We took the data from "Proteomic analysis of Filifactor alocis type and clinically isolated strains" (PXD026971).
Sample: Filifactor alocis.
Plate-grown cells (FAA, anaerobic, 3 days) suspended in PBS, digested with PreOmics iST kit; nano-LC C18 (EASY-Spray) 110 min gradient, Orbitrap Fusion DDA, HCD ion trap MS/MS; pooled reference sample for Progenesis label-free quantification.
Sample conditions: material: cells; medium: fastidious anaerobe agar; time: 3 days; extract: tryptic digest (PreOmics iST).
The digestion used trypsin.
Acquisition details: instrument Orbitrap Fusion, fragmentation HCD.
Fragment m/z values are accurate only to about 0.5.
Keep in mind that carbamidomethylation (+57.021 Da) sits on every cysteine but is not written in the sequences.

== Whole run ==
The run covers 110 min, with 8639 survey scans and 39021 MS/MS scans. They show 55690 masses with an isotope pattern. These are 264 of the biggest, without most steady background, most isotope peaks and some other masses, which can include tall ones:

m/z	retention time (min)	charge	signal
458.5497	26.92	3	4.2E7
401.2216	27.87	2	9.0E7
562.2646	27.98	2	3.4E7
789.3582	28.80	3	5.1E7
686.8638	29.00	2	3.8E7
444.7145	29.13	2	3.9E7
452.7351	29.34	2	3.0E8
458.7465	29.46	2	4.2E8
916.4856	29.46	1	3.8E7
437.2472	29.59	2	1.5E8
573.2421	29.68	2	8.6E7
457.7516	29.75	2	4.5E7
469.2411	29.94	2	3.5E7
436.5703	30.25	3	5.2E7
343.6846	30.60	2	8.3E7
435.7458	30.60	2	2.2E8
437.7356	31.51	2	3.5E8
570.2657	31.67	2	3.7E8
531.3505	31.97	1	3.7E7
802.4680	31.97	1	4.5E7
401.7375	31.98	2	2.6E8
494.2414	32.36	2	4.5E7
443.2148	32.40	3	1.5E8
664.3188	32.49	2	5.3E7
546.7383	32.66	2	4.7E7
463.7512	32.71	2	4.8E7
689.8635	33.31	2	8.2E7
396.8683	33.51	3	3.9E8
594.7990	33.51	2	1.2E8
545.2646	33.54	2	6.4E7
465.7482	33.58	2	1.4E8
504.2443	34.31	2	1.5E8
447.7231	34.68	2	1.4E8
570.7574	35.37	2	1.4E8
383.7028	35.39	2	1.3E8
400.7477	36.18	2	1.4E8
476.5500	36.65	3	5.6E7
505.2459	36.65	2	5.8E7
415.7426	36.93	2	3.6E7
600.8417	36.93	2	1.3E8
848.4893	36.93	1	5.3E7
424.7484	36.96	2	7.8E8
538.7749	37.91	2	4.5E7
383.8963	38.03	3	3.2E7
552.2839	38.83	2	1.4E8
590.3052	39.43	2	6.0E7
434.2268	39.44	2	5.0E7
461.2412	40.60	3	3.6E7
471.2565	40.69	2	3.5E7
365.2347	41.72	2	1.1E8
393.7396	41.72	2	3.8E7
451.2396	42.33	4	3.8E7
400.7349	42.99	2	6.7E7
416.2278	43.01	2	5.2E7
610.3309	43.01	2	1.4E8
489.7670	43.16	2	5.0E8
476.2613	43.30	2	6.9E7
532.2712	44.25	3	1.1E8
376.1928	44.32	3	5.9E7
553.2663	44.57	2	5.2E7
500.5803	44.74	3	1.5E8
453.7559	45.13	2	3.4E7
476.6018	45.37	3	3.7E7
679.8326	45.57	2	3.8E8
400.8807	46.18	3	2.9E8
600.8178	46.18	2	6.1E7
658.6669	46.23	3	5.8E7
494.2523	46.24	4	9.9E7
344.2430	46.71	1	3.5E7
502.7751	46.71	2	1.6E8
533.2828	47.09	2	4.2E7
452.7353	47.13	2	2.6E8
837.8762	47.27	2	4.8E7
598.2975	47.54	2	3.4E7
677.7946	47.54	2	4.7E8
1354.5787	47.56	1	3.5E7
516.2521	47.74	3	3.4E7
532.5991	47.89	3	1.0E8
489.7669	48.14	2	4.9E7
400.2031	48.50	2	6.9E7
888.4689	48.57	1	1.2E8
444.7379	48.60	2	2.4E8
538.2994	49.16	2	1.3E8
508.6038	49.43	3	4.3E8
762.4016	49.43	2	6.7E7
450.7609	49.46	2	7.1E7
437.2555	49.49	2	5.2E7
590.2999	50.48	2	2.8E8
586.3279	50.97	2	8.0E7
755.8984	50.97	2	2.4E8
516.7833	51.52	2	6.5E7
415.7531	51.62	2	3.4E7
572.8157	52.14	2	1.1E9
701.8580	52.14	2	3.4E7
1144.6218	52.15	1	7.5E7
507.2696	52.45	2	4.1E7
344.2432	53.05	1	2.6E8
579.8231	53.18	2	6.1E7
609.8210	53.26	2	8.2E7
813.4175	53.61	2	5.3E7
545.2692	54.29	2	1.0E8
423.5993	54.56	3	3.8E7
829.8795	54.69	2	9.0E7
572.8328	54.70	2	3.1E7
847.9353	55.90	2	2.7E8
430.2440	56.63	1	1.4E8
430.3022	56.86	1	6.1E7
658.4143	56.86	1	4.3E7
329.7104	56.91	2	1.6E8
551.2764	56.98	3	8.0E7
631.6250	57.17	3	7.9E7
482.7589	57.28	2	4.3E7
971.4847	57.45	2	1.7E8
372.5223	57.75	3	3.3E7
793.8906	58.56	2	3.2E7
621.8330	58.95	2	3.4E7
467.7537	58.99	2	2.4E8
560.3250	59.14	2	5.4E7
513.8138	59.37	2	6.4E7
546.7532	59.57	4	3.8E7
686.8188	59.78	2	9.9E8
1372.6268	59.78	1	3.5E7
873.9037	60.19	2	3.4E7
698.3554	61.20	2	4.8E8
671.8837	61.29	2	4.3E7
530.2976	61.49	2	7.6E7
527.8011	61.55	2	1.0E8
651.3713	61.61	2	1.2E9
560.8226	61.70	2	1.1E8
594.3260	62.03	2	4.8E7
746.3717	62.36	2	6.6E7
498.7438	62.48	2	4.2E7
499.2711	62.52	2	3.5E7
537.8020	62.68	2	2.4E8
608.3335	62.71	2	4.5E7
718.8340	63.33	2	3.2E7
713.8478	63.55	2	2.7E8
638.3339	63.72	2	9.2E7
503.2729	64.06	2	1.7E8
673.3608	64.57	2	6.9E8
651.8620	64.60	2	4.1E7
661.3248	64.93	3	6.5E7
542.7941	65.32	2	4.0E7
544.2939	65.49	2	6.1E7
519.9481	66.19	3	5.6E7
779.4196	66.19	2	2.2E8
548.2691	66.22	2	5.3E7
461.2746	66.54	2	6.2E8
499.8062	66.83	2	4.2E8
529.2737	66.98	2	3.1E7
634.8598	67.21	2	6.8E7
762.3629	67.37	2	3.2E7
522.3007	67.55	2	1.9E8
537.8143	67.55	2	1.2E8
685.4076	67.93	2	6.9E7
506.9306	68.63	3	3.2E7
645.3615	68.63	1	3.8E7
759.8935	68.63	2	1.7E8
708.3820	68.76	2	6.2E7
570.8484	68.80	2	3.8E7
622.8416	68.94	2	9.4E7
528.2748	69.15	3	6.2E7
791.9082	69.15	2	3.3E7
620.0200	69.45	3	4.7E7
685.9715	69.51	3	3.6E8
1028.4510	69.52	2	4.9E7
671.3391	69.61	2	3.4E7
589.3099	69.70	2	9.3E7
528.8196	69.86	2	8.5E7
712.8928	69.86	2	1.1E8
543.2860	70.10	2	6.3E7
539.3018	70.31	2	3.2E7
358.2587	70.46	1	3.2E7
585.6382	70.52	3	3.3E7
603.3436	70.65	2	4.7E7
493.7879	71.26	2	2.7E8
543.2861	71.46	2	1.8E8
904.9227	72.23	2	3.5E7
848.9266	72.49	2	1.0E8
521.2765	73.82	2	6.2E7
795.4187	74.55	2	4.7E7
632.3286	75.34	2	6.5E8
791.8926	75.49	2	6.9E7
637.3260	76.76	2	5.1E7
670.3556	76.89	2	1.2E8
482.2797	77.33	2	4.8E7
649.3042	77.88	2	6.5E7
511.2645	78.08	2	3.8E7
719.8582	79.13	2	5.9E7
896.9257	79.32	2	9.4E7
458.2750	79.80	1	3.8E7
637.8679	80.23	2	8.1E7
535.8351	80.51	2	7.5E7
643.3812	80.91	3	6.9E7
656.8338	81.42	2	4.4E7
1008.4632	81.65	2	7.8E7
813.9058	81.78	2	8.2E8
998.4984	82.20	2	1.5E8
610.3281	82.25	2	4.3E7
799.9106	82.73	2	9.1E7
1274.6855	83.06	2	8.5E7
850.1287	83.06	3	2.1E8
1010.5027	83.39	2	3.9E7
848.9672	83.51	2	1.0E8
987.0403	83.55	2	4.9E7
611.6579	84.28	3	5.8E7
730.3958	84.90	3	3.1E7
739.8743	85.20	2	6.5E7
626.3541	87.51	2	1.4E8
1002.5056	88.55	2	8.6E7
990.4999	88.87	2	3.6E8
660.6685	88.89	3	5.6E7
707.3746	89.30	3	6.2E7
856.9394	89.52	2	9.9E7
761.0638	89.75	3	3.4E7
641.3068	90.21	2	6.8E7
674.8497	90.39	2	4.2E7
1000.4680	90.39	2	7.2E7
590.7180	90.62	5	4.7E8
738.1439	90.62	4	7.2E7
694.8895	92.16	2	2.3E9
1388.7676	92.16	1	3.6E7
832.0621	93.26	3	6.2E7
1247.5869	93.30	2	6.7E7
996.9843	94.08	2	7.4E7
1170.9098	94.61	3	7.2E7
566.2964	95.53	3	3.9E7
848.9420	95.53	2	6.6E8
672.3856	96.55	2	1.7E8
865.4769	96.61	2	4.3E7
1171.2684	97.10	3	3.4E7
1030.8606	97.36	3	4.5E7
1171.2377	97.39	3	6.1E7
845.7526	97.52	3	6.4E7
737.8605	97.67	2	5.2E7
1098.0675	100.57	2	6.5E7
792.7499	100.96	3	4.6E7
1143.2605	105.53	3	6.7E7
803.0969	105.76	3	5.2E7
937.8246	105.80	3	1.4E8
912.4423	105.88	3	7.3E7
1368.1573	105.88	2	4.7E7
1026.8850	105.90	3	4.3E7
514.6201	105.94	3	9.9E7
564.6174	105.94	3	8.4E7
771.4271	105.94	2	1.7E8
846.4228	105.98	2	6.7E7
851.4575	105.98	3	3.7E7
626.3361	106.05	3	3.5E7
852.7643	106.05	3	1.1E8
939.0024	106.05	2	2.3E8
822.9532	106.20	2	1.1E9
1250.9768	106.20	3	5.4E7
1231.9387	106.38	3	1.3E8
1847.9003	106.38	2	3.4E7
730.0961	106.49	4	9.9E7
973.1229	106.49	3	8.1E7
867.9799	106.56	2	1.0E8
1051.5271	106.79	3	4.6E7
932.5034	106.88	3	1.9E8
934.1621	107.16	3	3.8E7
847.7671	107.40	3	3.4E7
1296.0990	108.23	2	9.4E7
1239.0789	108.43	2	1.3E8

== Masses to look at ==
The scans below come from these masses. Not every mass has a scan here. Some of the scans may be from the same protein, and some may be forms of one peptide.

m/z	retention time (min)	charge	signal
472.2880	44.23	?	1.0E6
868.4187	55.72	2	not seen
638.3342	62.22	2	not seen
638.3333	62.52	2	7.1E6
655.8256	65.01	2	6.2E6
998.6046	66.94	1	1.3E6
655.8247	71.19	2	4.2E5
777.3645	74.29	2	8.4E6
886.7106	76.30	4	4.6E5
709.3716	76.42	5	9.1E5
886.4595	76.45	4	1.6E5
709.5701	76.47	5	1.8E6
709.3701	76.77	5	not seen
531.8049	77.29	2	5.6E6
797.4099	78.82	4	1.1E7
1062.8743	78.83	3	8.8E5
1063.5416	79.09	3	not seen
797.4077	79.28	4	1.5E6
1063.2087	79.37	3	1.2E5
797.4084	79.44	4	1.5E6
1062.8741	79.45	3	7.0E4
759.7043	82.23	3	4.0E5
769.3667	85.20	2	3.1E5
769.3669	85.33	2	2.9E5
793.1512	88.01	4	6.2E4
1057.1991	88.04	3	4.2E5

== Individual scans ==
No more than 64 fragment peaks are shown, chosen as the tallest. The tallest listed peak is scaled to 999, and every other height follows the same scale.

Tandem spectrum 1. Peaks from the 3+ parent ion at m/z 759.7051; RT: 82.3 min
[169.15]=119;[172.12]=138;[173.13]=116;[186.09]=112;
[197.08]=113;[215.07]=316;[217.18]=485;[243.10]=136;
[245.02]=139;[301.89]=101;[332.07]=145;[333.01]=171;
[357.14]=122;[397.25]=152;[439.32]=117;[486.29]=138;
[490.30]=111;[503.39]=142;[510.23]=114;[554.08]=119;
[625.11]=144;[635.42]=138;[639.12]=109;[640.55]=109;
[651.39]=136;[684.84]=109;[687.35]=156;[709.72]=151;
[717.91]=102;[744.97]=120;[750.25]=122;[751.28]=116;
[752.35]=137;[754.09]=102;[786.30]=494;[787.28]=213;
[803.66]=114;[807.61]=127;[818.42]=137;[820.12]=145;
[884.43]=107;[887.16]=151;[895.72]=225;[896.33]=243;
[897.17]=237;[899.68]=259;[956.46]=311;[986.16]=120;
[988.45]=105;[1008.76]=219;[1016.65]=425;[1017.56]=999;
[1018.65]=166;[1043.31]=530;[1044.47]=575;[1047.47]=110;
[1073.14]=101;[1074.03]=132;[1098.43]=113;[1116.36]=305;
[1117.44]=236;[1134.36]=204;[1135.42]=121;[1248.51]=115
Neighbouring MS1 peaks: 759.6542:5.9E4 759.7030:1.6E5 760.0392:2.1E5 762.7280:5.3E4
Peptide: ELNEPRYMTVSGIFEAYEK at M+1 (prob. 99%)
Marked peaks: 215.07 = a2 | 243.10 = b2 | 357.14 = b3 | 439.32 = y3 | 486.29 = b4 | 510.23 = y4 | 639.12 = y5 | 786.30 = y6 | 787.28 = y6 M+1 | 896.33 = y15²⁺ | 956.46 = y8 | 1017.56 = y17²⁺ | 1043.31 = y9 | 1074.03 = y18²⁺ | 1116.36 = b9-H2O | 1117.44 = b9-H2O M+1 | 1134.36 = b9 | 1135.42 = b9 M+1

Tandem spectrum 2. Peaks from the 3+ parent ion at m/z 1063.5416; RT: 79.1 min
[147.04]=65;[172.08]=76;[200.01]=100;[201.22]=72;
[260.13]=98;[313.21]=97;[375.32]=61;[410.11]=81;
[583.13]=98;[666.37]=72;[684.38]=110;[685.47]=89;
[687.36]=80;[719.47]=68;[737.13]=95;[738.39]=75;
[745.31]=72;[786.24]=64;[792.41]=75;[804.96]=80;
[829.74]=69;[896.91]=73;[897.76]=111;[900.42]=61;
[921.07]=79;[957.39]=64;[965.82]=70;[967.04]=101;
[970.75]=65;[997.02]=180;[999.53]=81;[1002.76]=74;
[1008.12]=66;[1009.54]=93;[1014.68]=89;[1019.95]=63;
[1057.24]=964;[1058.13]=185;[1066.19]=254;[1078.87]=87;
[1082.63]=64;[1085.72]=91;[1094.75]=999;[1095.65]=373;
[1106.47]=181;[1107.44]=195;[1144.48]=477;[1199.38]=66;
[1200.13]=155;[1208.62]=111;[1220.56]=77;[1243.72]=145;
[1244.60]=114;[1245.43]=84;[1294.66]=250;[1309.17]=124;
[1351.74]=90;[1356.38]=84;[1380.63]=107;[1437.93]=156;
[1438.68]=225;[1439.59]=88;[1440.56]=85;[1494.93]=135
Peptide: QAIDGDTAQVGPQIGEHLHLPAVTYAEDIK at M+2 (prob. 90%); QAIDGDTAQVGPQ[+0.9840]IGEHLHLPAVTYAEDIK at M+1 (prob. 5%)
Marked peaks under the best match: 147.04 = y1 | 172.08 = a2 | 200.01 = b2 | 260.13 = y2 | 313.21 = b3 | 375.32 = y3 | 410.11 = b4-H2O | 583.13 = b6-NH3 | 738.39 = y6 | 896.91 = y16²⁺ | 900.42 = b9 | 999.53 = b10 | 1009.54 = y9 | 1066.19 = y19²⁺ | 1085.72 = y20-H2O²⁺ | 1094.75 = y20²⁺ | 1106.47 = y10 | 1144.48 = y21²⁺ | 1208.62 = y22²⁺ | 1243.72 = y23²⁺ | 1294.66 = y24²⁺ | 1351.74 = y25²⁺ | 1380.63 = y26²⁺ | 1437.93 = y27²⁺

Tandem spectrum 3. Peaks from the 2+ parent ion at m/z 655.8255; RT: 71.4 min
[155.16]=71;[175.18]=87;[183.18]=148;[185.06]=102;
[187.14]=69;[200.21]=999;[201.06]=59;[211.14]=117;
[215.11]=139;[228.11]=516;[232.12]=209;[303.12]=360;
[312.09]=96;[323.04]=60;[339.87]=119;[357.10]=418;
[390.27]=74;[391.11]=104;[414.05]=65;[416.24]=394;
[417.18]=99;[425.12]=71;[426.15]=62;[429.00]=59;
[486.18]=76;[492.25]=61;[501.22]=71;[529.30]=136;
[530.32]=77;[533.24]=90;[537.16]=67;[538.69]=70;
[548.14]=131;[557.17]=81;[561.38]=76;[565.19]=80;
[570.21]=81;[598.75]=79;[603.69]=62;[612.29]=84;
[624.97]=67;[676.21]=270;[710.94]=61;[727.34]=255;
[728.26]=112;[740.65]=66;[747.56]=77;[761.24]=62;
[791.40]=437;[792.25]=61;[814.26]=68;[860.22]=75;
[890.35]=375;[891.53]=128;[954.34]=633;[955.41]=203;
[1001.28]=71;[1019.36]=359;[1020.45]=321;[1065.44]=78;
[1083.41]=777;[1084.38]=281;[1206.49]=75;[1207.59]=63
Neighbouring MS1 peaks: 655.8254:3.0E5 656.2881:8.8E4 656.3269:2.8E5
Peptide: NLEYDM[+15.9949]IIAGR (prob. 99%)
Marked peaks: 175.18 = y1 | 200.21 = a2 | 211.14 = b2-NH3 | 215.11 = y2-NH3 | 228.11 = b2 | 232.12 = y2 | 303.12 = y3 | 357.10 = b3 | 416.24 = y4 | 417.18 = y4 M+1 | 492.25 = a4 | 529.30 = y5 | 533.24 = y9-H2O²⁺ | 598.75 = y10²⁺ | 676.21 = y6 | 791.40 = y7 | 792.25 = y7 M+1 | 954.34 = y8 | 955.41 = y8 M+1 | 1065.44 = y9-H2O | 1083.41 = y9 | 1084.38 = y9 M+1

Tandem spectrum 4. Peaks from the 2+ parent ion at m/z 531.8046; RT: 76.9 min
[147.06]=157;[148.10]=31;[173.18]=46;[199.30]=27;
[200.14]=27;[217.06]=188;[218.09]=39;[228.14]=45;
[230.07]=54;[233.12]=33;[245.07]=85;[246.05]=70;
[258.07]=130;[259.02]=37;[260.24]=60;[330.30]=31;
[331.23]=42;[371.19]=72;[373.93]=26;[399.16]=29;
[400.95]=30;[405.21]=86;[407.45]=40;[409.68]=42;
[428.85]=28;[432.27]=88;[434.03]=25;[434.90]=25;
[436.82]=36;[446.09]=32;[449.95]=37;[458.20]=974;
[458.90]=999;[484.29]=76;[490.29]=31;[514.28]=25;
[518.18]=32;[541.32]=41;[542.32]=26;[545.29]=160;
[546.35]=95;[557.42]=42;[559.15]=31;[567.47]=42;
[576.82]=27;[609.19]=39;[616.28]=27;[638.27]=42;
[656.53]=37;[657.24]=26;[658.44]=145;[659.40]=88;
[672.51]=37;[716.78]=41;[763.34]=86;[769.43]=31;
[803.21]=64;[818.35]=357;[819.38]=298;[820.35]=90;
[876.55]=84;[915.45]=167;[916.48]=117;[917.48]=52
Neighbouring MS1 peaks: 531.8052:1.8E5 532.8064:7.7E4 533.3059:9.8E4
Peptide: FPCLITALK (prob. 99%)
Marked peaks: 147.06 = y1 | 217.06 = a2 | 245.07 = b2 | 260.24 = y2 | 331.23 = y3 | 405.21 = b3 | 409.68 = y7²⁺ | 432.27 = y4 | 458.20 = y8²⁺ | 518.18 = b4 | 545.29 = y5 | 658.44 = y6 | 818.35 = y7 | 915.45 = y8 | 916.48 = b8 | 917.48 = b8 M+1

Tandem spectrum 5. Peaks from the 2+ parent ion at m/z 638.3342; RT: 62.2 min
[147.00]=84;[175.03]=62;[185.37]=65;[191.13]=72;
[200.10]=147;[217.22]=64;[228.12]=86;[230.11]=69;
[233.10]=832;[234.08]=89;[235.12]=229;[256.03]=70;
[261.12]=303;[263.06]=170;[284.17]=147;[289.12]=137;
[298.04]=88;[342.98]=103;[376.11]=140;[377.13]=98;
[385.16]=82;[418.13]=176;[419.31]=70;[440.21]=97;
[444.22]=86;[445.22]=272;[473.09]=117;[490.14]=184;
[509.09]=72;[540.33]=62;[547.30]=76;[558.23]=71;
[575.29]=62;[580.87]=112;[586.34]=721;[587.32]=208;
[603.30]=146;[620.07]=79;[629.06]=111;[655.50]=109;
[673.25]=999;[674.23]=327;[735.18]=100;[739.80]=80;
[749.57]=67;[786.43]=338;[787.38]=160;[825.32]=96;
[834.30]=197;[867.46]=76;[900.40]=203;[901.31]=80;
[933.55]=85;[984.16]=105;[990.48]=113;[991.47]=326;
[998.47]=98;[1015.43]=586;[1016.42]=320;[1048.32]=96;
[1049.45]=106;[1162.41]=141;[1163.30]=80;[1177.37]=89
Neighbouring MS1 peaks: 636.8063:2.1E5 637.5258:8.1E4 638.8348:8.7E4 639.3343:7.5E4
Peptide: LFDNLSPAEAAK (prob. 99%)
Marked peaks: 147.00 = y1 | 200.10 = y2-H2O | 233.10 = a2 | 261.12 = b2 | 289.12 = y3 | 376.11 = b3 | 418.13 = y4 | 473.09 = b4-NH3 | 490.14 = b4 | 575.29 = a5 | 586.34 = y6 | 587.32 = y6 M+1 | 603.30 = b5 | 673.25 = y7 | 674.23 = y7 M+1 | 786.43 = y8 | 787.38 = b7 | 900.40 = y9 | 901.31 = y9 M+1 | 1015.43 = y10 | 1016.42 = y10 M+1 | 1162.41 = y11 | 1163.30 = y11 M+1

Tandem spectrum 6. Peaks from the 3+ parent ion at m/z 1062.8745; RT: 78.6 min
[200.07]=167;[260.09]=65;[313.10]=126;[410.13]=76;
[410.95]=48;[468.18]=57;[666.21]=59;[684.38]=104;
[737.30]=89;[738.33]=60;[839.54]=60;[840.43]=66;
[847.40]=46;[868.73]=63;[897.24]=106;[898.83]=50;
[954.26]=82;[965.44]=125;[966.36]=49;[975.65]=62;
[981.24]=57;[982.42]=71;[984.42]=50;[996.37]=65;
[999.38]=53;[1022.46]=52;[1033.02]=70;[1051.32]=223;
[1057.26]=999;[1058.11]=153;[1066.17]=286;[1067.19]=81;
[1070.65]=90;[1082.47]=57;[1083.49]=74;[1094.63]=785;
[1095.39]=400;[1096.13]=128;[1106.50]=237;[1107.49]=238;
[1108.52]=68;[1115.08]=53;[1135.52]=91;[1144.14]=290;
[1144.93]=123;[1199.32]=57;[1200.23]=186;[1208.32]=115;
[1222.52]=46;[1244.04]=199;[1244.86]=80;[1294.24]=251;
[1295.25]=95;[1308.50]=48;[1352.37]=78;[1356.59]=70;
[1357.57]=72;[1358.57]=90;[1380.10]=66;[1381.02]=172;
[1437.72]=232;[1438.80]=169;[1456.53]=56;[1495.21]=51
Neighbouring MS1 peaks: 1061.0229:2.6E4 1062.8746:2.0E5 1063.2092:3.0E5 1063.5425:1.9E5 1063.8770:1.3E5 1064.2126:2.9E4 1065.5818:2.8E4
Peptide: QAIDGDTAQVGPQIGEHLHLPAVTYAEDIK (prob. 99%)
Marked peaks: 200.07 = b2 | 260.09 = y2 | 313.10 = b3 | 410.13 = b4-H2O | 468.18 = b5-NH3 | 839.54 = y7 | 868.73 = y15²⁺ | 897.24 = y16²⁺ | 982.42 = b10-NH3 | 984.42 = b19²⁺ | 999.38 = b10 | 1066.17 = y19²⁺ | 1094.63 = y20²⁺ | 1106.50 = y10 | 1144.14 = y21²⁺ | 1208.32 = y22²⁺ | 1244.04 = y23²⁺ | 1294.24 = y24²⁺ | 1356.59 = y12 | 1357.57 = y12 M+1 | 1380.10 = y26²⁺ | 1437.72 = y27²⁺

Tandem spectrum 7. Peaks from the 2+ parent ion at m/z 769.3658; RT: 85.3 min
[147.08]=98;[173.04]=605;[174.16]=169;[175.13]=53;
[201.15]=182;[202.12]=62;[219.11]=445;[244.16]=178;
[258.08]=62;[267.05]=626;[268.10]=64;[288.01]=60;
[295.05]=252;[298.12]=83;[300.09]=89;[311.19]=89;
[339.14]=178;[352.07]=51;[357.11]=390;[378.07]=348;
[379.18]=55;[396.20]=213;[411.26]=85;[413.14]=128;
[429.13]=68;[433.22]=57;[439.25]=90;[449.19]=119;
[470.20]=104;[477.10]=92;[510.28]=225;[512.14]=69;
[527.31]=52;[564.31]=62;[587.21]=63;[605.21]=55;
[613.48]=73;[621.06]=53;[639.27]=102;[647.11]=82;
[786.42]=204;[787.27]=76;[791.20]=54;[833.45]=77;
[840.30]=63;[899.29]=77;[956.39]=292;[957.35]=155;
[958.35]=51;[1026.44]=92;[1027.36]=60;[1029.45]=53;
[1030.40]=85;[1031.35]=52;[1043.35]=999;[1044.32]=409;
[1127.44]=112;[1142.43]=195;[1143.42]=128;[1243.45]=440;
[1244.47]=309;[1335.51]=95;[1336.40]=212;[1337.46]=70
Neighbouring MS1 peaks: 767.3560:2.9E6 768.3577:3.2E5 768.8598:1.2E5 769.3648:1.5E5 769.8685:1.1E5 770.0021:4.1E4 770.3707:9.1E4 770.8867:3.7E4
Peptide: YMTVSGIFEAYEK (prob. 99%)
Marked peaks: 147.08 = y1 | 258.08 = y2-H2O | 267.05 = a2 | 295.05 = b2 | 378.07 = b3-H2O | 379.18 = b3-H2O M+1 | 396.20 = b3 | 439.25 = y3 | 477.10 = b4-H2O | 510.28 = y4 | 564.31 = b5-H2O | 639.27 = y5 or b6 | 786.42 = y6 | 787.27 = y6 M+1 | 956.39 = y8 | 957.35 = y8 M+1 | 1026.44 = y9-NH3 | 1027.36 = y9-NH3 M+1 | 1043.35 = y9 | 1044.32 = y9 M+1 | 1142.43 = y10 | 1143.42 = y10 M+1 | 1243.45 = y11 | 1244.47 = y11 M+1

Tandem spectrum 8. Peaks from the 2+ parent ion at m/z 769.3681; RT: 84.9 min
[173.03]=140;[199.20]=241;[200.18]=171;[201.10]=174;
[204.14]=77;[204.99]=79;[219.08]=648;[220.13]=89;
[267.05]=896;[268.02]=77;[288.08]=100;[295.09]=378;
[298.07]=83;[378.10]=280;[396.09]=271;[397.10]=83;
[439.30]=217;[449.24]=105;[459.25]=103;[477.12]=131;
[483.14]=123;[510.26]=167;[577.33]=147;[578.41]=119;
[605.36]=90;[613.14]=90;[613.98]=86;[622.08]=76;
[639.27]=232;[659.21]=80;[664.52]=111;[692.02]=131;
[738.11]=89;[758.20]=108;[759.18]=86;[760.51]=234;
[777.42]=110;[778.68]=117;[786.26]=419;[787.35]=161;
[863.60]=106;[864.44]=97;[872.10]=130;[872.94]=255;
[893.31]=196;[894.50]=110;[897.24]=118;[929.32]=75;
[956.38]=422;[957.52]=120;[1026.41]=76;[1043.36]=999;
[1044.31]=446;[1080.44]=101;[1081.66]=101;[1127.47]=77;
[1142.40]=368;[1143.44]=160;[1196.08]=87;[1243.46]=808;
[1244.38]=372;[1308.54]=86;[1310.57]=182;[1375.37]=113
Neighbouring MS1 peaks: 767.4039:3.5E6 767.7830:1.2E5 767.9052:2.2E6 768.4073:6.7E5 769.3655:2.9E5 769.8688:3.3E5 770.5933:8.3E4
The same precursor as scan 7 and at about the same time. Shared peaks include that scan's b3, y3, y4, y6, y8, y9, y10 and y11.
Peptide: YMTVSGIFEAYEK (prob. 99%)
Marked peaks: 267.05 = a2 | 295.09 = b2 | 378.10 = b3-H2O | 396.09 = b3 | 397.10 = b3 M+1 | 439.30 = y3 | 477.12 = b4-H2O | 510.26 = y4 | 639.27 = y5 or b6 | 760.51 = prec-H2O²⁺ | 786.26 = y6 | 787.35 = y6 M+1 | 956.38 = y8 | 957.52 = y8 M+1 | 1026.41 = y9-NH3 | 1043.36 = y9 | 1044.31 = y9 M+1 | 1142.40 = y10 | 1143.44 = y10 M+1 | 1243.46 = y11 | 1244.38 = y11 M+1

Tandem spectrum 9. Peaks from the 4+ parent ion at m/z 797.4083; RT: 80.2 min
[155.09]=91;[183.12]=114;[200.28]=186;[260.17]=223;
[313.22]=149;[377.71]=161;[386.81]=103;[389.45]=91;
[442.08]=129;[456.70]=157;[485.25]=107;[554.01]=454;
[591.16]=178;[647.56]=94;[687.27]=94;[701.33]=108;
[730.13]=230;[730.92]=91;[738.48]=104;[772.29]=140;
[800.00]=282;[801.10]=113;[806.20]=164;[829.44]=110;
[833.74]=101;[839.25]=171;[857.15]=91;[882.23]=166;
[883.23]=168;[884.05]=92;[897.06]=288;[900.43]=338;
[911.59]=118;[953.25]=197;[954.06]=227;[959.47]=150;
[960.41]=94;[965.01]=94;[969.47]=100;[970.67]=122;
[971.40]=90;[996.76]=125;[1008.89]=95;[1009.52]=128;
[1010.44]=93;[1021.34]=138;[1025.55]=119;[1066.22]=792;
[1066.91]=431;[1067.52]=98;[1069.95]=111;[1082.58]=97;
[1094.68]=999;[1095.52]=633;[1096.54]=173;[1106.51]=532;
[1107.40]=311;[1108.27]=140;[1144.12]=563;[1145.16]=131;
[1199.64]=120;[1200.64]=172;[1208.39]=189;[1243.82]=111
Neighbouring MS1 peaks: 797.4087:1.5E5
Same neutral mass as scan 6, in a different charge state, but 2 min later. The peaks in common include scan 6's y7, y10, y16²⁺, y19²⁺, y20²⁺, y21²⁺, y22²⁺ and y23²⁺.
Peptide: QAIDGDTAQVGPQIGEHLHLPAVTYAEDIK (prob. 98%)
Marked peaks: 260.17 = y2 | 313.22 = b3 | 485.25 = b5 | 554.01 = y10²⁺ | 701.33 = b7 | 738.48 = y6 | 772.29 = b8 | 839.25 = y7 | 897.06 = y16²⁺ | 900.43 = b9 | 996.76 = y28³⁺ | 1009.52 = y9 | 1010.44 = y9 M+1 | 1066.22 = y19²⁺ | 1094.68 = y20²⁺ | 1106.51 = y10 | 1107.40 = y10 M+1 | 1144.12 = y21²⁺ | 1208.39 = y22²⁺ | 1243.82 = y23²⁺

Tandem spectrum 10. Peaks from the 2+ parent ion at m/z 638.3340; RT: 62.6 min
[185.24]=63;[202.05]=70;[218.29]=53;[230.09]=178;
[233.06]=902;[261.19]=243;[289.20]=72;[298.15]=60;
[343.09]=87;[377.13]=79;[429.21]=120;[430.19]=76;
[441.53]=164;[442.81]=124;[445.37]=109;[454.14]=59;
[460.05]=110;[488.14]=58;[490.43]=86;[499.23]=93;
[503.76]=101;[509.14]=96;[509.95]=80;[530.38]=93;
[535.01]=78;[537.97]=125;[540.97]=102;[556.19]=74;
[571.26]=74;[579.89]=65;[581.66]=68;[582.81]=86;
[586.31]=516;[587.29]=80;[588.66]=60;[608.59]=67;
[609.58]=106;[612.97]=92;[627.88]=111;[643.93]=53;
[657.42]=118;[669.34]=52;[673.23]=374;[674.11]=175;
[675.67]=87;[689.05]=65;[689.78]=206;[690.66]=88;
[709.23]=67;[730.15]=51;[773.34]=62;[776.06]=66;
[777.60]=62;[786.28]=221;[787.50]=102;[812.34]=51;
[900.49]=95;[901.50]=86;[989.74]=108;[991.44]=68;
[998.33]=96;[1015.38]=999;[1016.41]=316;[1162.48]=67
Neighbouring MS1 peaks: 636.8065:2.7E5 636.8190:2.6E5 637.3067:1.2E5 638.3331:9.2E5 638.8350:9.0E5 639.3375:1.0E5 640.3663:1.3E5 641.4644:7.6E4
Same precursor as scan 5 and at about the same time. Shared peaks include scan 5's b2, y3, y6, y7, y8, y9, y10 and y11.
Peptide: LFDNLSPAEAAK (prob. 99%)
Marked peaks: 218.29 = y2 | 233.06 = a2 | 261.19 = b2 | 289.20 = y3 | 581.66 = y11²⁺ | 586.31 = y6 | 587.29 = y6 M+1 | 673.23 = y7 | 674.11 = y7 M+1 | 786.28 = y8 | 900.49 = y9 | 1015.38 = y10 | 1016.41 = y10 M+1 | 1162.48 = y11

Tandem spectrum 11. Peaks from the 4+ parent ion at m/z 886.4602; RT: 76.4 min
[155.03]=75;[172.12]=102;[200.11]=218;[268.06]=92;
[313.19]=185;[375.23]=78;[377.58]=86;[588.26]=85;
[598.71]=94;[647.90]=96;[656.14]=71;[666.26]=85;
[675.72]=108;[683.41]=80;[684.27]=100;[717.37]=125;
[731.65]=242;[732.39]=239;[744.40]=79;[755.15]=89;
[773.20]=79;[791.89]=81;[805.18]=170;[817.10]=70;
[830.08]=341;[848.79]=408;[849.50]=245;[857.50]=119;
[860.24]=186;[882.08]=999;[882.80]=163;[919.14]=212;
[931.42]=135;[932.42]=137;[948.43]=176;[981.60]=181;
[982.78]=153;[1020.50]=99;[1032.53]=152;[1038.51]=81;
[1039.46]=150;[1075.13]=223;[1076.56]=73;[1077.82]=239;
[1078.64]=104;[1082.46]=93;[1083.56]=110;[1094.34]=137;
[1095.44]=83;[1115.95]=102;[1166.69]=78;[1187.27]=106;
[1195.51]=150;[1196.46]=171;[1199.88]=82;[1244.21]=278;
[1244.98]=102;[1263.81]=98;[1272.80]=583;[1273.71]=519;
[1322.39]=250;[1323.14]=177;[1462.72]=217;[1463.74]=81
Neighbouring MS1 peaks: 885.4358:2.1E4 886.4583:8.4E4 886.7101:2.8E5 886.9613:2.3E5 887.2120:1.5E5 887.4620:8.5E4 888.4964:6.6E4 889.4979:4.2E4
Compared with scan 9, the neutral mass is about 356.21 Da heavier. Recurring here: that scan's b3. Moved by the same mass, divided by the ion's charge: that scan's y6 to 1094.34 (y9 here), y10 to 1462.72 (y13 here), y16²⁺ to 1075.13 (y19²⁺ here), y19²⁺ to 1244.21 (y22²⁺ here), y20²⁺ to 1272.80 (y23²⁺ here).
Peptide: QAIDGDTAQVGPQIGEHLHLPAVTYAEDIKVEK (prob. 99%)
Marked peaks: 172.12 = a2 | 200.11 = b2 | 313.19 = b3 | 375.23 = y3 | 647.90 = y11²⁺ | 684.27 = b7-NH3 | 744.40 = a8 | 817.10 = b24³⁺ | 830.08 = y22³⁺ | 848.79 = y23³⁺ | 860.24 = y7 | 931.42 = y8 | 948.43 = y26³⁺ | 1020.50 = y28³⁺ | 1038.51 = b11-H2O | 1039.46 = b11-NH3 or y29³⁺ | 1075.13 = y19²⁺ | 1076.56 = y9-H2O | 1077.82 = y30³⁺ | 1094.34 = y9 | 1095.44 = y9 M+1 | 1195.51 = y10 or y21²⁺ | 1244.21 = y22²⁺ | 1272.80 = y23²⁺ | 1322.39 = y24²⁺ | 1462.72 = y13 | 1463.74 = y13 M+1

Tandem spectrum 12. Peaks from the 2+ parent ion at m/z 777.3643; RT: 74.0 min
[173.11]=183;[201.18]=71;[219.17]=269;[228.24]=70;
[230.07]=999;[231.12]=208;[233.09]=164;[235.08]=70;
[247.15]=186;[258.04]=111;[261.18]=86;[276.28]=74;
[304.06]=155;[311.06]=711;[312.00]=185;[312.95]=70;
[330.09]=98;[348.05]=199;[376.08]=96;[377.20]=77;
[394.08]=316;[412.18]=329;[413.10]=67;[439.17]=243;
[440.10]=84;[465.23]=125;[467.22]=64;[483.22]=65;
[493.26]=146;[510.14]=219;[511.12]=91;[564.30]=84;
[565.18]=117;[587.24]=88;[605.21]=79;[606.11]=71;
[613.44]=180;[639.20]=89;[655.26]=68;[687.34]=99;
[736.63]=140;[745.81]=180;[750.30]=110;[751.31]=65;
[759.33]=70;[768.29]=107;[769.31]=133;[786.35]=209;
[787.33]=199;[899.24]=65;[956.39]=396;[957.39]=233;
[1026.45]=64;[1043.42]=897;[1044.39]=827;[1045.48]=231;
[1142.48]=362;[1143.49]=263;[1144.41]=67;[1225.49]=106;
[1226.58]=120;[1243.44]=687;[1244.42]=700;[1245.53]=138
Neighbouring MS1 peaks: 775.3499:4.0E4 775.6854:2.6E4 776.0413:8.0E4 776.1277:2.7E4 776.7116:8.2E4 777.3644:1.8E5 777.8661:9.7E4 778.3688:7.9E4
Against scan 8, the neutral mass is about 15.99 Da heavier. Recurring here: that scan's y3, y4, y6, y8, y9, y10 and y11. Moved by the same mass: scan 8's b2 to 311.06, b3 to 412.18.
Peptide: YM[+15.9949]TVSGIFEAYEK (prob. 99%)
Marked peaks: 258.04 = y2-H2O | 276.28 = y2 | 311.06 = b2 | 394.08 = b3-H2O or y6²⁺ | 412.18 = b3 | 413.10 = b3 M+1 | 439.17 = y3 | 440.10 = y3 M+1 | 483.22 = a4 | 493.26 = b4-H2O or y4-NH3 | 510.14 = y4 | 511.12 = b4 | 639.20 = y5 | 655.26 = b6 | 750.30 = b7-H2O | 751.31 = b7-H2O M+1 | 786.35 = y6 | 899.24 = y7 | 956.39 = y8 | 957.39 = y8 M+1 | 1043.42 = y9 | 1142.48 = y10 | 1143.49 = y10 M+1 | 1225.49 = y11-H2O | 1226.58 = y11-NH3 | 1243.44 = y11

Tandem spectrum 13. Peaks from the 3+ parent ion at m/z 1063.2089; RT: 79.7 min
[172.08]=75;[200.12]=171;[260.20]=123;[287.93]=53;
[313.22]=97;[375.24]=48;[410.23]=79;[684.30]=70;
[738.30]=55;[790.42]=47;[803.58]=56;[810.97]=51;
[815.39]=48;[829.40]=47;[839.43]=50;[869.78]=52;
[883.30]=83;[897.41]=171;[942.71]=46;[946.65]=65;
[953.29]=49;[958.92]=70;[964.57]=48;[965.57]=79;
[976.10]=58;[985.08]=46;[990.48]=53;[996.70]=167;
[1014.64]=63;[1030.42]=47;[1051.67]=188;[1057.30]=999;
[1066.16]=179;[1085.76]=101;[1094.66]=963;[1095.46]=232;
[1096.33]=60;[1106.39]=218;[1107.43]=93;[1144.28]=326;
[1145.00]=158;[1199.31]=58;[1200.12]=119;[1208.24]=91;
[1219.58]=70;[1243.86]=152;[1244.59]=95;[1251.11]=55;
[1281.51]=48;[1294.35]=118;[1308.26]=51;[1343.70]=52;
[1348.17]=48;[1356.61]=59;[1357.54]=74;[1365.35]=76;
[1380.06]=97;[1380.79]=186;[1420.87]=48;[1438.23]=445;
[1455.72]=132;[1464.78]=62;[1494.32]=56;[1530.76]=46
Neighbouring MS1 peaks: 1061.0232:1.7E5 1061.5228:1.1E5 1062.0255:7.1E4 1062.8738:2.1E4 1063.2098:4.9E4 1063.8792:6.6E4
Peptide: QAIDGDTAQVGPQIGEHLHLPAVTYAEDIK at M+1 (prob. 85%)
Marked peaks: 172.08 = a2 | 200.12 = b2 | 260.20 = y2 | 313.22 = b3 | 375.24 = y3 | 410.23 = b4-H2O | 684.30 = b7-NH3 | 738.30 = y6 | 839.43 = y7 | 883.30 = b9-NH3 | 897.41 = y16²⁺ | 996.70 = y28³⁺ | 1066.16 = y19²⁺ | 1085.76 = y20-H2O²⁺ | 1094.66 = y20²⁺ | 1106.39 = y10 | 1107.43 = y10 M+1 | 1144.28 = y21²⁺ | 1199.31 = y22-H2O²⁺ | 1208.24 = y22²⁺ | 1219.58 = y11 | 1243.86 = y23²⁺ | 1281.51 = b13 | 1294.35 = y24²⁺ | 1356.61 = y12 | 1380.06 = y26²⁺ | 1494.32 = y28²⁺

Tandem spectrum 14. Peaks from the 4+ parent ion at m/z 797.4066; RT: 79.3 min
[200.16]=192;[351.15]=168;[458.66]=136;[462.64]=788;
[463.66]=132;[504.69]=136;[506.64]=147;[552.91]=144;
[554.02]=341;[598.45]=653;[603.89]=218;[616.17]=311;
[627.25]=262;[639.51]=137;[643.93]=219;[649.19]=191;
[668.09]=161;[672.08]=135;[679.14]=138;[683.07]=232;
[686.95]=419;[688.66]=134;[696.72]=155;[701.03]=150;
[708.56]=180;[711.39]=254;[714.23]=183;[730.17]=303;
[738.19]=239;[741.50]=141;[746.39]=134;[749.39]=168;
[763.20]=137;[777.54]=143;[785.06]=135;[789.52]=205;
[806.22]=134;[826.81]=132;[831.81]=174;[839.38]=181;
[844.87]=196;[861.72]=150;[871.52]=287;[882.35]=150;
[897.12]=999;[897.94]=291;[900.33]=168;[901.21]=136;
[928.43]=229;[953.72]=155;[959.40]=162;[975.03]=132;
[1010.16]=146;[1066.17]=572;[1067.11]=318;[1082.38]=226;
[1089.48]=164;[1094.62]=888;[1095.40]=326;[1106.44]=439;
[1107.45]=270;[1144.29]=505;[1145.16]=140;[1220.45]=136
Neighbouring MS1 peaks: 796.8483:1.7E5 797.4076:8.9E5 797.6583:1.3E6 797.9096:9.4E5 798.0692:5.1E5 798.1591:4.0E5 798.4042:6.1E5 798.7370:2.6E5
The same neutral mass as scan 6, in a different charge state. The peaks in common include scan 6's b2, y7, y10, y16²⁺, y19²⁺, y20²⁺ and y21²⁺.
Peptide: QAIDGDTAQVGPQIGEHLHLPAVTYAEDIK (prob. 99%)
Marked peaks: 200.16 = b2 | 554.02 = y10²⁺ | 598.45 = y16³⁺ | 679.14 = y12²⁺ or y18³⁺ | 711.39 = y19³⁺ | 730.17 = y20³⁺ | 738.19 = y6 | 763.20 = y21³⁺ | 839.38 = y7 | 882.35 = b9-H2O | 897.12 = y16²⁺ | 900.33 = b9 | 953.72 = y17²⁺ | 1066.17 = y19²⁺ | 1089.48 = b21²⁺ or y10-NH3 | 1094.62 = y20²⁺ | 1106.44 = y10 | 1107.45 = y10 M+1 | 1144.29 = y21²⁺

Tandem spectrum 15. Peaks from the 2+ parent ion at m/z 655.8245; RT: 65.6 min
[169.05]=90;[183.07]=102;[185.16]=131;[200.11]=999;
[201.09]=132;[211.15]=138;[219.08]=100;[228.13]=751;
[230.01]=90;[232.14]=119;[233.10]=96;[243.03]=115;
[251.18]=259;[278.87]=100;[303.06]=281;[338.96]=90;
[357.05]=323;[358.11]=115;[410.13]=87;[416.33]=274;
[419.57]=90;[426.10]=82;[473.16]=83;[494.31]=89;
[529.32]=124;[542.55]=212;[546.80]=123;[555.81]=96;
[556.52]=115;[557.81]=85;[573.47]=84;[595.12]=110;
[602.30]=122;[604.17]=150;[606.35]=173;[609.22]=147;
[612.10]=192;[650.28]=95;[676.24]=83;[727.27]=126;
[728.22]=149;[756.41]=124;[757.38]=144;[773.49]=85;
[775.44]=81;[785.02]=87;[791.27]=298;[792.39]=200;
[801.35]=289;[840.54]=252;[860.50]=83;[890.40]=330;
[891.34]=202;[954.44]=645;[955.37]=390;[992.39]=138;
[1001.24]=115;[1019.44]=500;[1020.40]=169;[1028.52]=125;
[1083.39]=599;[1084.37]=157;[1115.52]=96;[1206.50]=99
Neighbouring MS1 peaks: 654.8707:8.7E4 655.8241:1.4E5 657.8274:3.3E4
Same precursor as scan 3, but 6 min earlier. Shared peaks include that scan's b3, y2, y3, y5, y6, y7, y8 and y9.
Peptide: NLEYDM[+15.9949]IIAGR (prob. 99%)
Marked peaks: 200.11 = a2 | 228.13 = b2 | 232.14 = y2 | 303.06 = y3 | 357.05 = b3 | 358.11 = b3 M+1 | 529.32 = y5 | 676.24 = y6 | 791.27 = y7 | 954.44 = y8 | 955.37 = y8 M+1 | 1083.39 = y9 | 1084.37 = y9 M+1

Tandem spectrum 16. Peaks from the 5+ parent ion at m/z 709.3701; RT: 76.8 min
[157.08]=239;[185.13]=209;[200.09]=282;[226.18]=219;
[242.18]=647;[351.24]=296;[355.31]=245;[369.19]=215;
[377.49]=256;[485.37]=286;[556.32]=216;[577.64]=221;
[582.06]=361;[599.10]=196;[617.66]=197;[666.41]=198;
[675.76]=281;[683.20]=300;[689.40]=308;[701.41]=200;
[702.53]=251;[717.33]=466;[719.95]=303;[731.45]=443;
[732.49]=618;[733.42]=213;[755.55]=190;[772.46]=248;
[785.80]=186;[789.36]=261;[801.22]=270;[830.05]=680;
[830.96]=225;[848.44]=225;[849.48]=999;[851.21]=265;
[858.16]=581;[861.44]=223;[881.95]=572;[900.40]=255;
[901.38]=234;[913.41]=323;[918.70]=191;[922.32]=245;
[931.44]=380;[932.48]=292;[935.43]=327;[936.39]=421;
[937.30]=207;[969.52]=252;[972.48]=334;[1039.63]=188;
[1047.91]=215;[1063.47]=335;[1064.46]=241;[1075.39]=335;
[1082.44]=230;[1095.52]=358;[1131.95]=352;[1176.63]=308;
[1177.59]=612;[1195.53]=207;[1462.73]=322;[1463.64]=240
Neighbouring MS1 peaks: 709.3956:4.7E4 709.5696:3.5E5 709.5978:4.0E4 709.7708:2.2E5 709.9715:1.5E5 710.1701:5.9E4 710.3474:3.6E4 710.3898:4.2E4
Same neutral mass as scan 11, in a different charge state and at about the same time. The peaks in common include that scan's b2, y8, y13, y19²⁺ and y22³⁺.
Peptide: QAIDGDTAQVGPQIGEHLHLPAVTYAEDIKVEK (prob. 99%)
Marked peaks: 200.09 = b2 | 351.24 = b7²⁺ | 485.37 = b5 or y4-H2O | 683.20 = b7-H2O or y12²⁺ | 701.41 = b7 | 717.33 = y19³⁺ | 731.45 = y6 | 772.46 = b8 | 830.05 = y22³⁺ | 881.95 = y24³⁺ | 900.40 = b9 | 913.41 = y16²⁺ | 931.44 = y8 | 1075.39 = y19²⁺ | 1131.95 = y20²⁺ | 1195.53 = y10 | 1462.73 = y13 | 1463.64 = y13 M+1

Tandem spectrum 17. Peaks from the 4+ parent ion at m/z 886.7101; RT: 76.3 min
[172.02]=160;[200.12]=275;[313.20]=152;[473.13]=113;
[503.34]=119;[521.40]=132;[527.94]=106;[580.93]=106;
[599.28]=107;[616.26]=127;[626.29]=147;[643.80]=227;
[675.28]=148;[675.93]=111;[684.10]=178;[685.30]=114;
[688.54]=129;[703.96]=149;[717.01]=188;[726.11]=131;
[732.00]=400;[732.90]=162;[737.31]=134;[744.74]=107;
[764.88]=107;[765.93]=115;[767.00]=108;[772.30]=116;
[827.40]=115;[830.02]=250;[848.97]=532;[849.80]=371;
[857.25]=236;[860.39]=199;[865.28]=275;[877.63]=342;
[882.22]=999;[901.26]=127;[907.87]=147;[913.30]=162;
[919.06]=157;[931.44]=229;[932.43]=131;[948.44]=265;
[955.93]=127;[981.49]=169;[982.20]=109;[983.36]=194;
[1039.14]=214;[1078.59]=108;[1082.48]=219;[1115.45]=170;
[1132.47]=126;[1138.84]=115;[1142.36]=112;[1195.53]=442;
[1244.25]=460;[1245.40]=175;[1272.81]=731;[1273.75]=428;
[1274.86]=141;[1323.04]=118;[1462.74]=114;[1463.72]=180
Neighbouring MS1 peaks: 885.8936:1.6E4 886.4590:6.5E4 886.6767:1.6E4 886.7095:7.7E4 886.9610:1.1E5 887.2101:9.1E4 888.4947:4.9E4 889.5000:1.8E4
Peptide: QAIDGDTAQVGPQIGEHLHLPAVTYAEDIKVEK at M+1 (prob. 98%)
Marked peaks: 172.02 = a2 | 200.12 = b2 | 313.20 = b3 | 503.34 = y4 | 599.28 = y5-NH3 | 616.26 = y5 | 732.00 = y13²⁺ | 772.30 = b8 | 830.02 = y22³⁺ | 848.97 = y23³⁺ | 860.39 = y7 | 913.30 = y16²⁺ or y8-H2O | 931.44 = y8 | 932.43 = y8 M+1 | 948.44 = y26³⁺ | 981.49 = b10-H2O | 1115.45 = y31³⁺ | 1195.53 = y10 | 1244.25 = y22²⁺ | 1272.81 = y23²⁺ | 1462.74 = y13

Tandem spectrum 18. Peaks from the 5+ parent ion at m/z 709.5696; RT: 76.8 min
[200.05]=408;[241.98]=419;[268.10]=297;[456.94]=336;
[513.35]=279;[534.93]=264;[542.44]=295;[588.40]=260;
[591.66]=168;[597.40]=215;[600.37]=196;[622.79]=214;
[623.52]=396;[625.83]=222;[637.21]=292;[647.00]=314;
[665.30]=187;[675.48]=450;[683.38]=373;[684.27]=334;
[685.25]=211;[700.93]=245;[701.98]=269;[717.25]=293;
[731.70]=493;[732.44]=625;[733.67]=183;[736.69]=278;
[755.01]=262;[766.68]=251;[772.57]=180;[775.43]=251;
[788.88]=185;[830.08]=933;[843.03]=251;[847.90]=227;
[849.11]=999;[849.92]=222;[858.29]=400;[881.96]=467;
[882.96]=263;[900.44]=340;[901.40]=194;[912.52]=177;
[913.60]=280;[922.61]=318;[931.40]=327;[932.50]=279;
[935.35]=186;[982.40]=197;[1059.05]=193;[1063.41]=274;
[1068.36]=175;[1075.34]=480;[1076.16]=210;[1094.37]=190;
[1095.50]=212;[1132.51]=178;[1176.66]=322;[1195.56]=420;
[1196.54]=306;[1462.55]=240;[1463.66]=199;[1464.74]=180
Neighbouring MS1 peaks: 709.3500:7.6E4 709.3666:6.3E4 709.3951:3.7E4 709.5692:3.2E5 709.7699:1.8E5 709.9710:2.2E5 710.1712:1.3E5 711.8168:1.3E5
Peptide: QAIDGDTAQVGPQIGEHLHLPAVTYAEDIKVEK at M+1 (prob. 98%)
Marked peaks: 200.05 = b2 | 600.37 = b6 | 683.38 = y12²⁺ or b7-H2O | 717.25 = y19³⁺ | 755.01 = y20³⁺ | 830.08 = y22³⁺ | 849.11 = y23³⁺ | 881.96 = y24³⁺ | 900.44 = b9 | 901.40 = b9 M+1 | 913.60 = y16²⁺ | 931.40 = y8 | 982.40 = b10-NH3 or y17²⁺ | 1075.34 = y19²⁺ | 1094.37 = y9 | 1195.56 = y10 | 1196.54 = y10 M+1 | 1462.55 = y13 | 1463.66 = y13 M+1

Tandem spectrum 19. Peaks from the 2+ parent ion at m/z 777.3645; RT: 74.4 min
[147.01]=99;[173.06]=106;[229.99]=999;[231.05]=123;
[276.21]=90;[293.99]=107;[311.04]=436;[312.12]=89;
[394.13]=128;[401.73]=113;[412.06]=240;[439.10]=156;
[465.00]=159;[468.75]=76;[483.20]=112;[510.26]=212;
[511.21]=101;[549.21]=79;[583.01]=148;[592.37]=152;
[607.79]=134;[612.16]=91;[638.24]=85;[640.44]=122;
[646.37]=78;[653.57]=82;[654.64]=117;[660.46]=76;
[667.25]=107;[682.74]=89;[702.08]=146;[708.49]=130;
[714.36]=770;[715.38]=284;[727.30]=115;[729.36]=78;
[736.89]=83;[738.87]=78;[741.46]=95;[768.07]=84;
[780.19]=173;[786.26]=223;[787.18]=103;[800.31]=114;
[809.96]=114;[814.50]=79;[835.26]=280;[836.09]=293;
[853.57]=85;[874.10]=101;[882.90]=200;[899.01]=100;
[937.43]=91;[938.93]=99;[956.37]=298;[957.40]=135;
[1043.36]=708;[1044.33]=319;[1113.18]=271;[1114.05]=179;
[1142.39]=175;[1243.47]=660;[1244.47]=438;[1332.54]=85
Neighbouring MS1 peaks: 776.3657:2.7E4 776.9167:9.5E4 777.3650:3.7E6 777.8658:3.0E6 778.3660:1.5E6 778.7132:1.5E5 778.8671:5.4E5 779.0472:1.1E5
Same precursor as scan 12 and at about the same time. Shared peaks include scan 12's b3, y3, y4, y6, y8, y9, y10 and y11.
Peptide: YM[+15.9949]TVSGIFEAYEK (prob. 99%)
Marked peaks: 147.01 = y1 | 311.04 = b2 | 394.13 = b3-H2O or y6²⁺ | 412.06 = b3 | 439.10 = y3 | 483.20 = a4 | 510.26 = y4 | 786.26 = y6 | 787.18 = y6 M+1 | 956.37 = y8 | 957.40 = y8 M+1 | 1043.36 = y9 | 1142.39 = y10 | 1243.47 = y11 | 1244.47 = y11 M+1

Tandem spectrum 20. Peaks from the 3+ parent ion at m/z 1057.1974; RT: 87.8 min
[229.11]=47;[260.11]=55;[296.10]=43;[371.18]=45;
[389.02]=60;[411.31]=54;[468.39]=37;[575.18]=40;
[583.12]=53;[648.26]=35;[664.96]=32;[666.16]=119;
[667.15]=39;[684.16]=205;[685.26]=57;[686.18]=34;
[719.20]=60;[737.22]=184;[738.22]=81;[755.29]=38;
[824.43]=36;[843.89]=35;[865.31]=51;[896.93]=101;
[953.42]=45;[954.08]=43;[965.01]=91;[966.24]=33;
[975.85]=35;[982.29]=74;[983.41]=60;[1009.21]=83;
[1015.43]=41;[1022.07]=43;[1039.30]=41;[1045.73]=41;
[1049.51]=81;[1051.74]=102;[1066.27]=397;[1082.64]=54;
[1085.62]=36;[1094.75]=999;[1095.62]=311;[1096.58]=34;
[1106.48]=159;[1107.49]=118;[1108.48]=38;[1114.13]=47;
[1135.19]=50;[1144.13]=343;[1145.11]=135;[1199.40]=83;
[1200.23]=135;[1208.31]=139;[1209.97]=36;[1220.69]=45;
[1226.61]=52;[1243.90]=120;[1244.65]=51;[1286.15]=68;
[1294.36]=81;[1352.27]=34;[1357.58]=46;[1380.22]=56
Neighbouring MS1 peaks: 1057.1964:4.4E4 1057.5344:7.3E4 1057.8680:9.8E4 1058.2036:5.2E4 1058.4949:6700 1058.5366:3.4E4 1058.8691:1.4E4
Relative to scan 14, the neutral mass is about 17.03 Da lighter. Recurring here: scan 14's y10, y16²⁺, y17²⁺, y19²⁺, y20²⁺ and y21²⁺.
Peptide: [-17.0265]-QAIDGDTAQVGPQIGEHLHLPAVTYAEDIK (prob. 99%)
Marked peaks: 260.11 = y2 | 296.10 = b3 | 575.18 = y5 | 583.12 = b6 | 666.16 = b7-H2O | 684.16 = b7 | 685.26 = b7 M+1 | 737.22 = b8-H2O | 755.29 = b8 | 865.31 = b9-H2O | 896.93 = y16²⁺ | 953.42 = y17²⁺ | 965.01 = b28-H2O³⁺ or b28-NH3³⁺ | 975.85 = b19²⁺ | 982.29 = b10 | 1009.21 = y9 or y18-NH3²⁺ | 1039.30 = b11 | 1066.27 = y19²⁺ | 1094.75 = y20²⁺ | 1106.48 = y10 | 1107.49 = y10 M+1 | 1144.13 = y21²⁺ | 1199.40 = y22-NH3²⁺ or y22-H2O²⁺ | 1208.31 = y22²⁺ | 1243.90 = y23²⁺ | 1294.36 = y24²⁺ | 1380.22 = y26²⁺

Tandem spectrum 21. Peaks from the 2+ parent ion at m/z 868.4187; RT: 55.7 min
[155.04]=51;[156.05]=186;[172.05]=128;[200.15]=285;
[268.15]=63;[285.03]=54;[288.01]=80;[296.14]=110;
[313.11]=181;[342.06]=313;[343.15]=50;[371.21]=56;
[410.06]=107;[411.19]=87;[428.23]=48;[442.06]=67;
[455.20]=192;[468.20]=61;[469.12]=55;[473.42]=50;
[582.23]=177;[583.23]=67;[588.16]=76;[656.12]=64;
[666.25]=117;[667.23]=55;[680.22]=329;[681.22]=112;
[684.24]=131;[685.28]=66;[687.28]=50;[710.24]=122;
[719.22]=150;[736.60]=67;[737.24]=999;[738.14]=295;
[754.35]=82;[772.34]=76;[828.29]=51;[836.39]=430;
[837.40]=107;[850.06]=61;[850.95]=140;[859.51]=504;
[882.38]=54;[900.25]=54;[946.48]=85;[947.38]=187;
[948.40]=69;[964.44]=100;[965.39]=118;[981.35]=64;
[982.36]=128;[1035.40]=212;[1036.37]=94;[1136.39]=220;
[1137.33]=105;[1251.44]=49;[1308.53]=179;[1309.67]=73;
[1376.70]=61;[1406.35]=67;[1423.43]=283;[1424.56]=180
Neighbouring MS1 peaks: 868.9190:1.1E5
Against scan 9, the neutral mass is about 1450.78 Da lighter. The peaks in common include scan 9's b3, b8 and b9.
Peptide: QAIDGDTAQVGPQIGEH (prob. 99%)
Marked peaks: 156.05 = y1 | 172.05 = a2 | 200.15 = b2 | 285.03 = y2 | 296.14 = b3-NH3 | 313.11 = b3 | 342.06 = y3 | 410.06 = b4-H2O | 428.23 = b4 | 455.20 = y4 | 468.20 = b5-NH3 | 582.23 = b6-H2O | 680.22 = y6 | 681.22 = y6 M+1 | 684.24 = b7-NH3 | 685.28 = b7-NH3 M+1 | 719.22 = y7-H2O | 737.24 = y7 | 738.14 = y7 M+1 | 754.35 = b8-H2O | 772.34 = b8 | 836.39 = y8 | 837.40 = y8 M+1 | 859.51 = prec-H2O²⁺ | 882.38 = b9-H2O | 900.25 = b9 | 946.48 = y9-H2O | 947.38 = y9-NH3 | 948.40 = y9-NH3 M+1 | 964.44 = y9 | 981.35 = b10-H2O | 982.36 = b10-NH3 | 1035.40 = y10 | 1036.37 = y10 M+1 | 1136.39 = y11 or b12-NH3 | 1251.44 = y12 | 1308.53 = y13 | 1309.67 = y13 M+1 | 1376.70 = b14-H2O | 1423.43 = y14 | 1424.56 = y14 M+1

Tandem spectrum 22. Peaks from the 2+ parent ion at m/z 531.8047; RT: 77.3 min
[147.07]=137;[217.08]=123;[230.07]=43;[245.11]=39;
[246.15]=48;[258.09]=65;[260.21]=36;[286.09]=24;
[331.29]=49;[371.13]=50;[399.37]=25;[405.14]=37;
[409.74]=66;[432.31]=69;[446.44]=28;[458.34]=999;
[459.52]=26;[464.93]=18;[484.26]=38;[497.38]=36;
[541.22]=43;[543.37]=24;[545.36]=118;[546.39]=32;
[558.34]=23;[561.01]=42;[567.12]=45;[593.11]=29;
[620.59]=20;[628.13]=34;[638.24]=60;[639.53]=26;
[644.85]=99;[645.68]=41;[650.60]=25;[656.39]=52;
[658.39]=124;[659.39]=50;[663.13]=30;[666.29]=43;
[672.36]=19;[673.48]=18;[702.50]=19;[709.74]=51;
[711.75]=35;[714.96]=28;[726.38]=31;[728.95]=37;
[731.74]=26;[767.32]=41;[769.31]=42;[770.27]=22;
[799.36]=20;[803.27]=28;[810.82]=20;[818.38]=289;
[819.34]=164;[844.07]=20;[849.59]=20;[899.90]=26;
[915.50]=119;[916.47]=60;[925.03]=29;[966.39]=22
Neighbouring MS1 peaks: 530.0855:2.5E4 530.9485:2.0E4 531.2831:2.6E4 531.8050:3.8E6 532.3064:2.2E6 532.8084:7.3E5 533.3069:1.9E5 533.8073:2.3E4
The same precursor as scan 4 and at about the same time. Recurring here: scan 4's y3, y4, y5, y6, y7, y7²⁺, y8 and y8²⁺.
Peptide: FPCLITALK (prob. 99%)
Marked peaks: 147.07 = y1 | 217.08 = a2 | 245.11 = b2 | 260.21 = y2 | 331.29 = y3 | 405.14 = b3 | 409.74 = y7²⁺ | 432.31 = y4 | 458.34 = y8²⁺ | 545.36 = y5 | 546.39 = y5 M+1 | 658.39 = y6 | 659.39 = y6 M+1 | 818.38 = y7 | 819.34 = y7 M+1 | 915.50 = y8 | 916.47 = b8

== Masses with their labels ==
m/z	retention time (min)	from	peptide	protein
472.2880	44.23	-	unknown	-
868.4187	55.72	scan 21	QAIDGDTAQVGPQIGEH	Electron transfer flavoprotein small subunit (D6GPX0)
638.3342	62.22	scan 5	LFDNLSPAEAAK	Electron transfer flavoprotein small subunit (D6GPX0)
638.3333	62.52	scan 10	LFDNLSPAEAAK	Electron transfer flavoprotein small subunit (D6GPX0)
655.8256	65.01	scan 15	NLEYDM[+15.9949]IIAGR	Electron transfer flavoprotein small subunit (D6GPX0)
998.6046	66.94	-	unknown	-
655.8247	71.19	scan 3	NLEYDM[+15.9949]IIAGR	Electron transfer flavoprotein small subunit (D6GPX0)
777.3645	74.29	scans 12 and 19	YM[+15.9949]TVSGIFEAYEK	Electron transfer flavoprotein small subunit (D6GPX0)
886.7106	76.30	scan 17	QAIDGDTAQVGPQIGEHLHLPAVTYAEDIKVEK at M+1	Electron transfer flavoprotein small subunit (D6GPX0)
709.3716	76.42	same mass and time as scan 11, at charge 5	QAIDGDTAQVGPQIGEHLHLPAVTYAEDIKVEK	Electron transfer flavoprotein small subunit (D6GPX0)
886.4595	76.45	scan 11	QAIDGDTAQVGPQIGEHLHLPAVTYAEDIKVEK	Electron transfer flavoprotein small subunit (D6GPX0)
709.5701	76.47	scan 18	QAIDGDTAQVGPQIGEHLHLPAVTYAEDIKVEK at M+1	Electron transfer flavoprotein small subunit (D6GPX0)
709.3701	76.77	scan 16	QAIDGDTAQVGPQIGEHLHLPAVTYAEDIKVEK	Electron transfer flavoprotein small subunit (D6GPX0)
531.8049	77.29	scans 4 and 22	FPCLITALK	Electron transfer flavoprotein small subunit (D6GPX0)
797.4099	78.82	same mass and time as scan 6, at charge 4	QAIDGDTAQVGPQIGEHLHLPAVTYAEDIK	Electron transfer flavoprotein small subunit (D6GPX0)
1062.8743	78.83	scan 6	QAIDGDTAQVGPQIGEHLHLPAVTYAEDIK	Electron transfer flavoprotein small subunit (D6GPX0)
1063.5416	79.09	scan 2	QAIDGDTAQVGPQIGEHLHLPAVTYAEDIK at M+2	Electron transfer flavoprotein small subunit (D6GPX0)
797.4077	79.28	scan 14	QAIDGDTAQVGPQIGEHLHLPAVTYAEDIK	Electron transfer flavoprotein small subunit (D6GPX0)
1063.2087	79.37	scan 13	QAIDGDTAQVGPQIGEHLHLPAVTYAEDIK at M+1	Electron transfer flavoprotein small subunit (D6GPX0)
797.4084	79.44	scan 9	QAIDGDTAQVGPQIGEHLHLPAVTYAEDIK	Electron transfer flavoprotein small subunit (D6GPX0)
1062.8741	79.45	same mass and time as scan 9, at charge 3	QAIDGDTAQVGPQIGEHLHLPAVTYAEDIK	Electron transfer flavoprotein small subunit (D6GPX0)
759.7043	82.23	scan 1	ELNEPRYMTVSGIFEAYEK at M+1	Electron transfer flavoprotein small subunit (D6GPX0)
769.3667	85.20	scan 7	YMTVSGIFEAYEK	Electron transfer flavoprotein small subunit (D6GPX0)
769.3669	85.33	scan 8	YMTVSGIFEAYEK	Electron transfer flavoprotein small subunit (D6GPX0)
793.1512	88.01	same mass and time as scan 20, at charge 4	[-17.0265]-QAIDGDTAQVGPQIGEHLHLPAVTYAEDIK	Electron transfer flavoprotein small subunit (D6GPX0)
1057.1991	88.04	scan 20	[-17.0265]-QAIDGDTAQVGPQIGEHLHLPAVTYAEDIK	Electron transfer flavoprotein small subunit (D6GPX0)

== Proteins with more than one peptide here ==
- Scans 1, 2, 3, 4, 5, 6, 7, 8, 9, 10, 11, 12, 13, 14, 15, 16, 17, 18, 19, 20, 21 and 22: 8 peptides of Electron transfer flavoprotein small subunit (HMPREF0389_00743, D6GPX0). These scans cover residues 107-150, 170-197 and 237-248 of its 260 residues.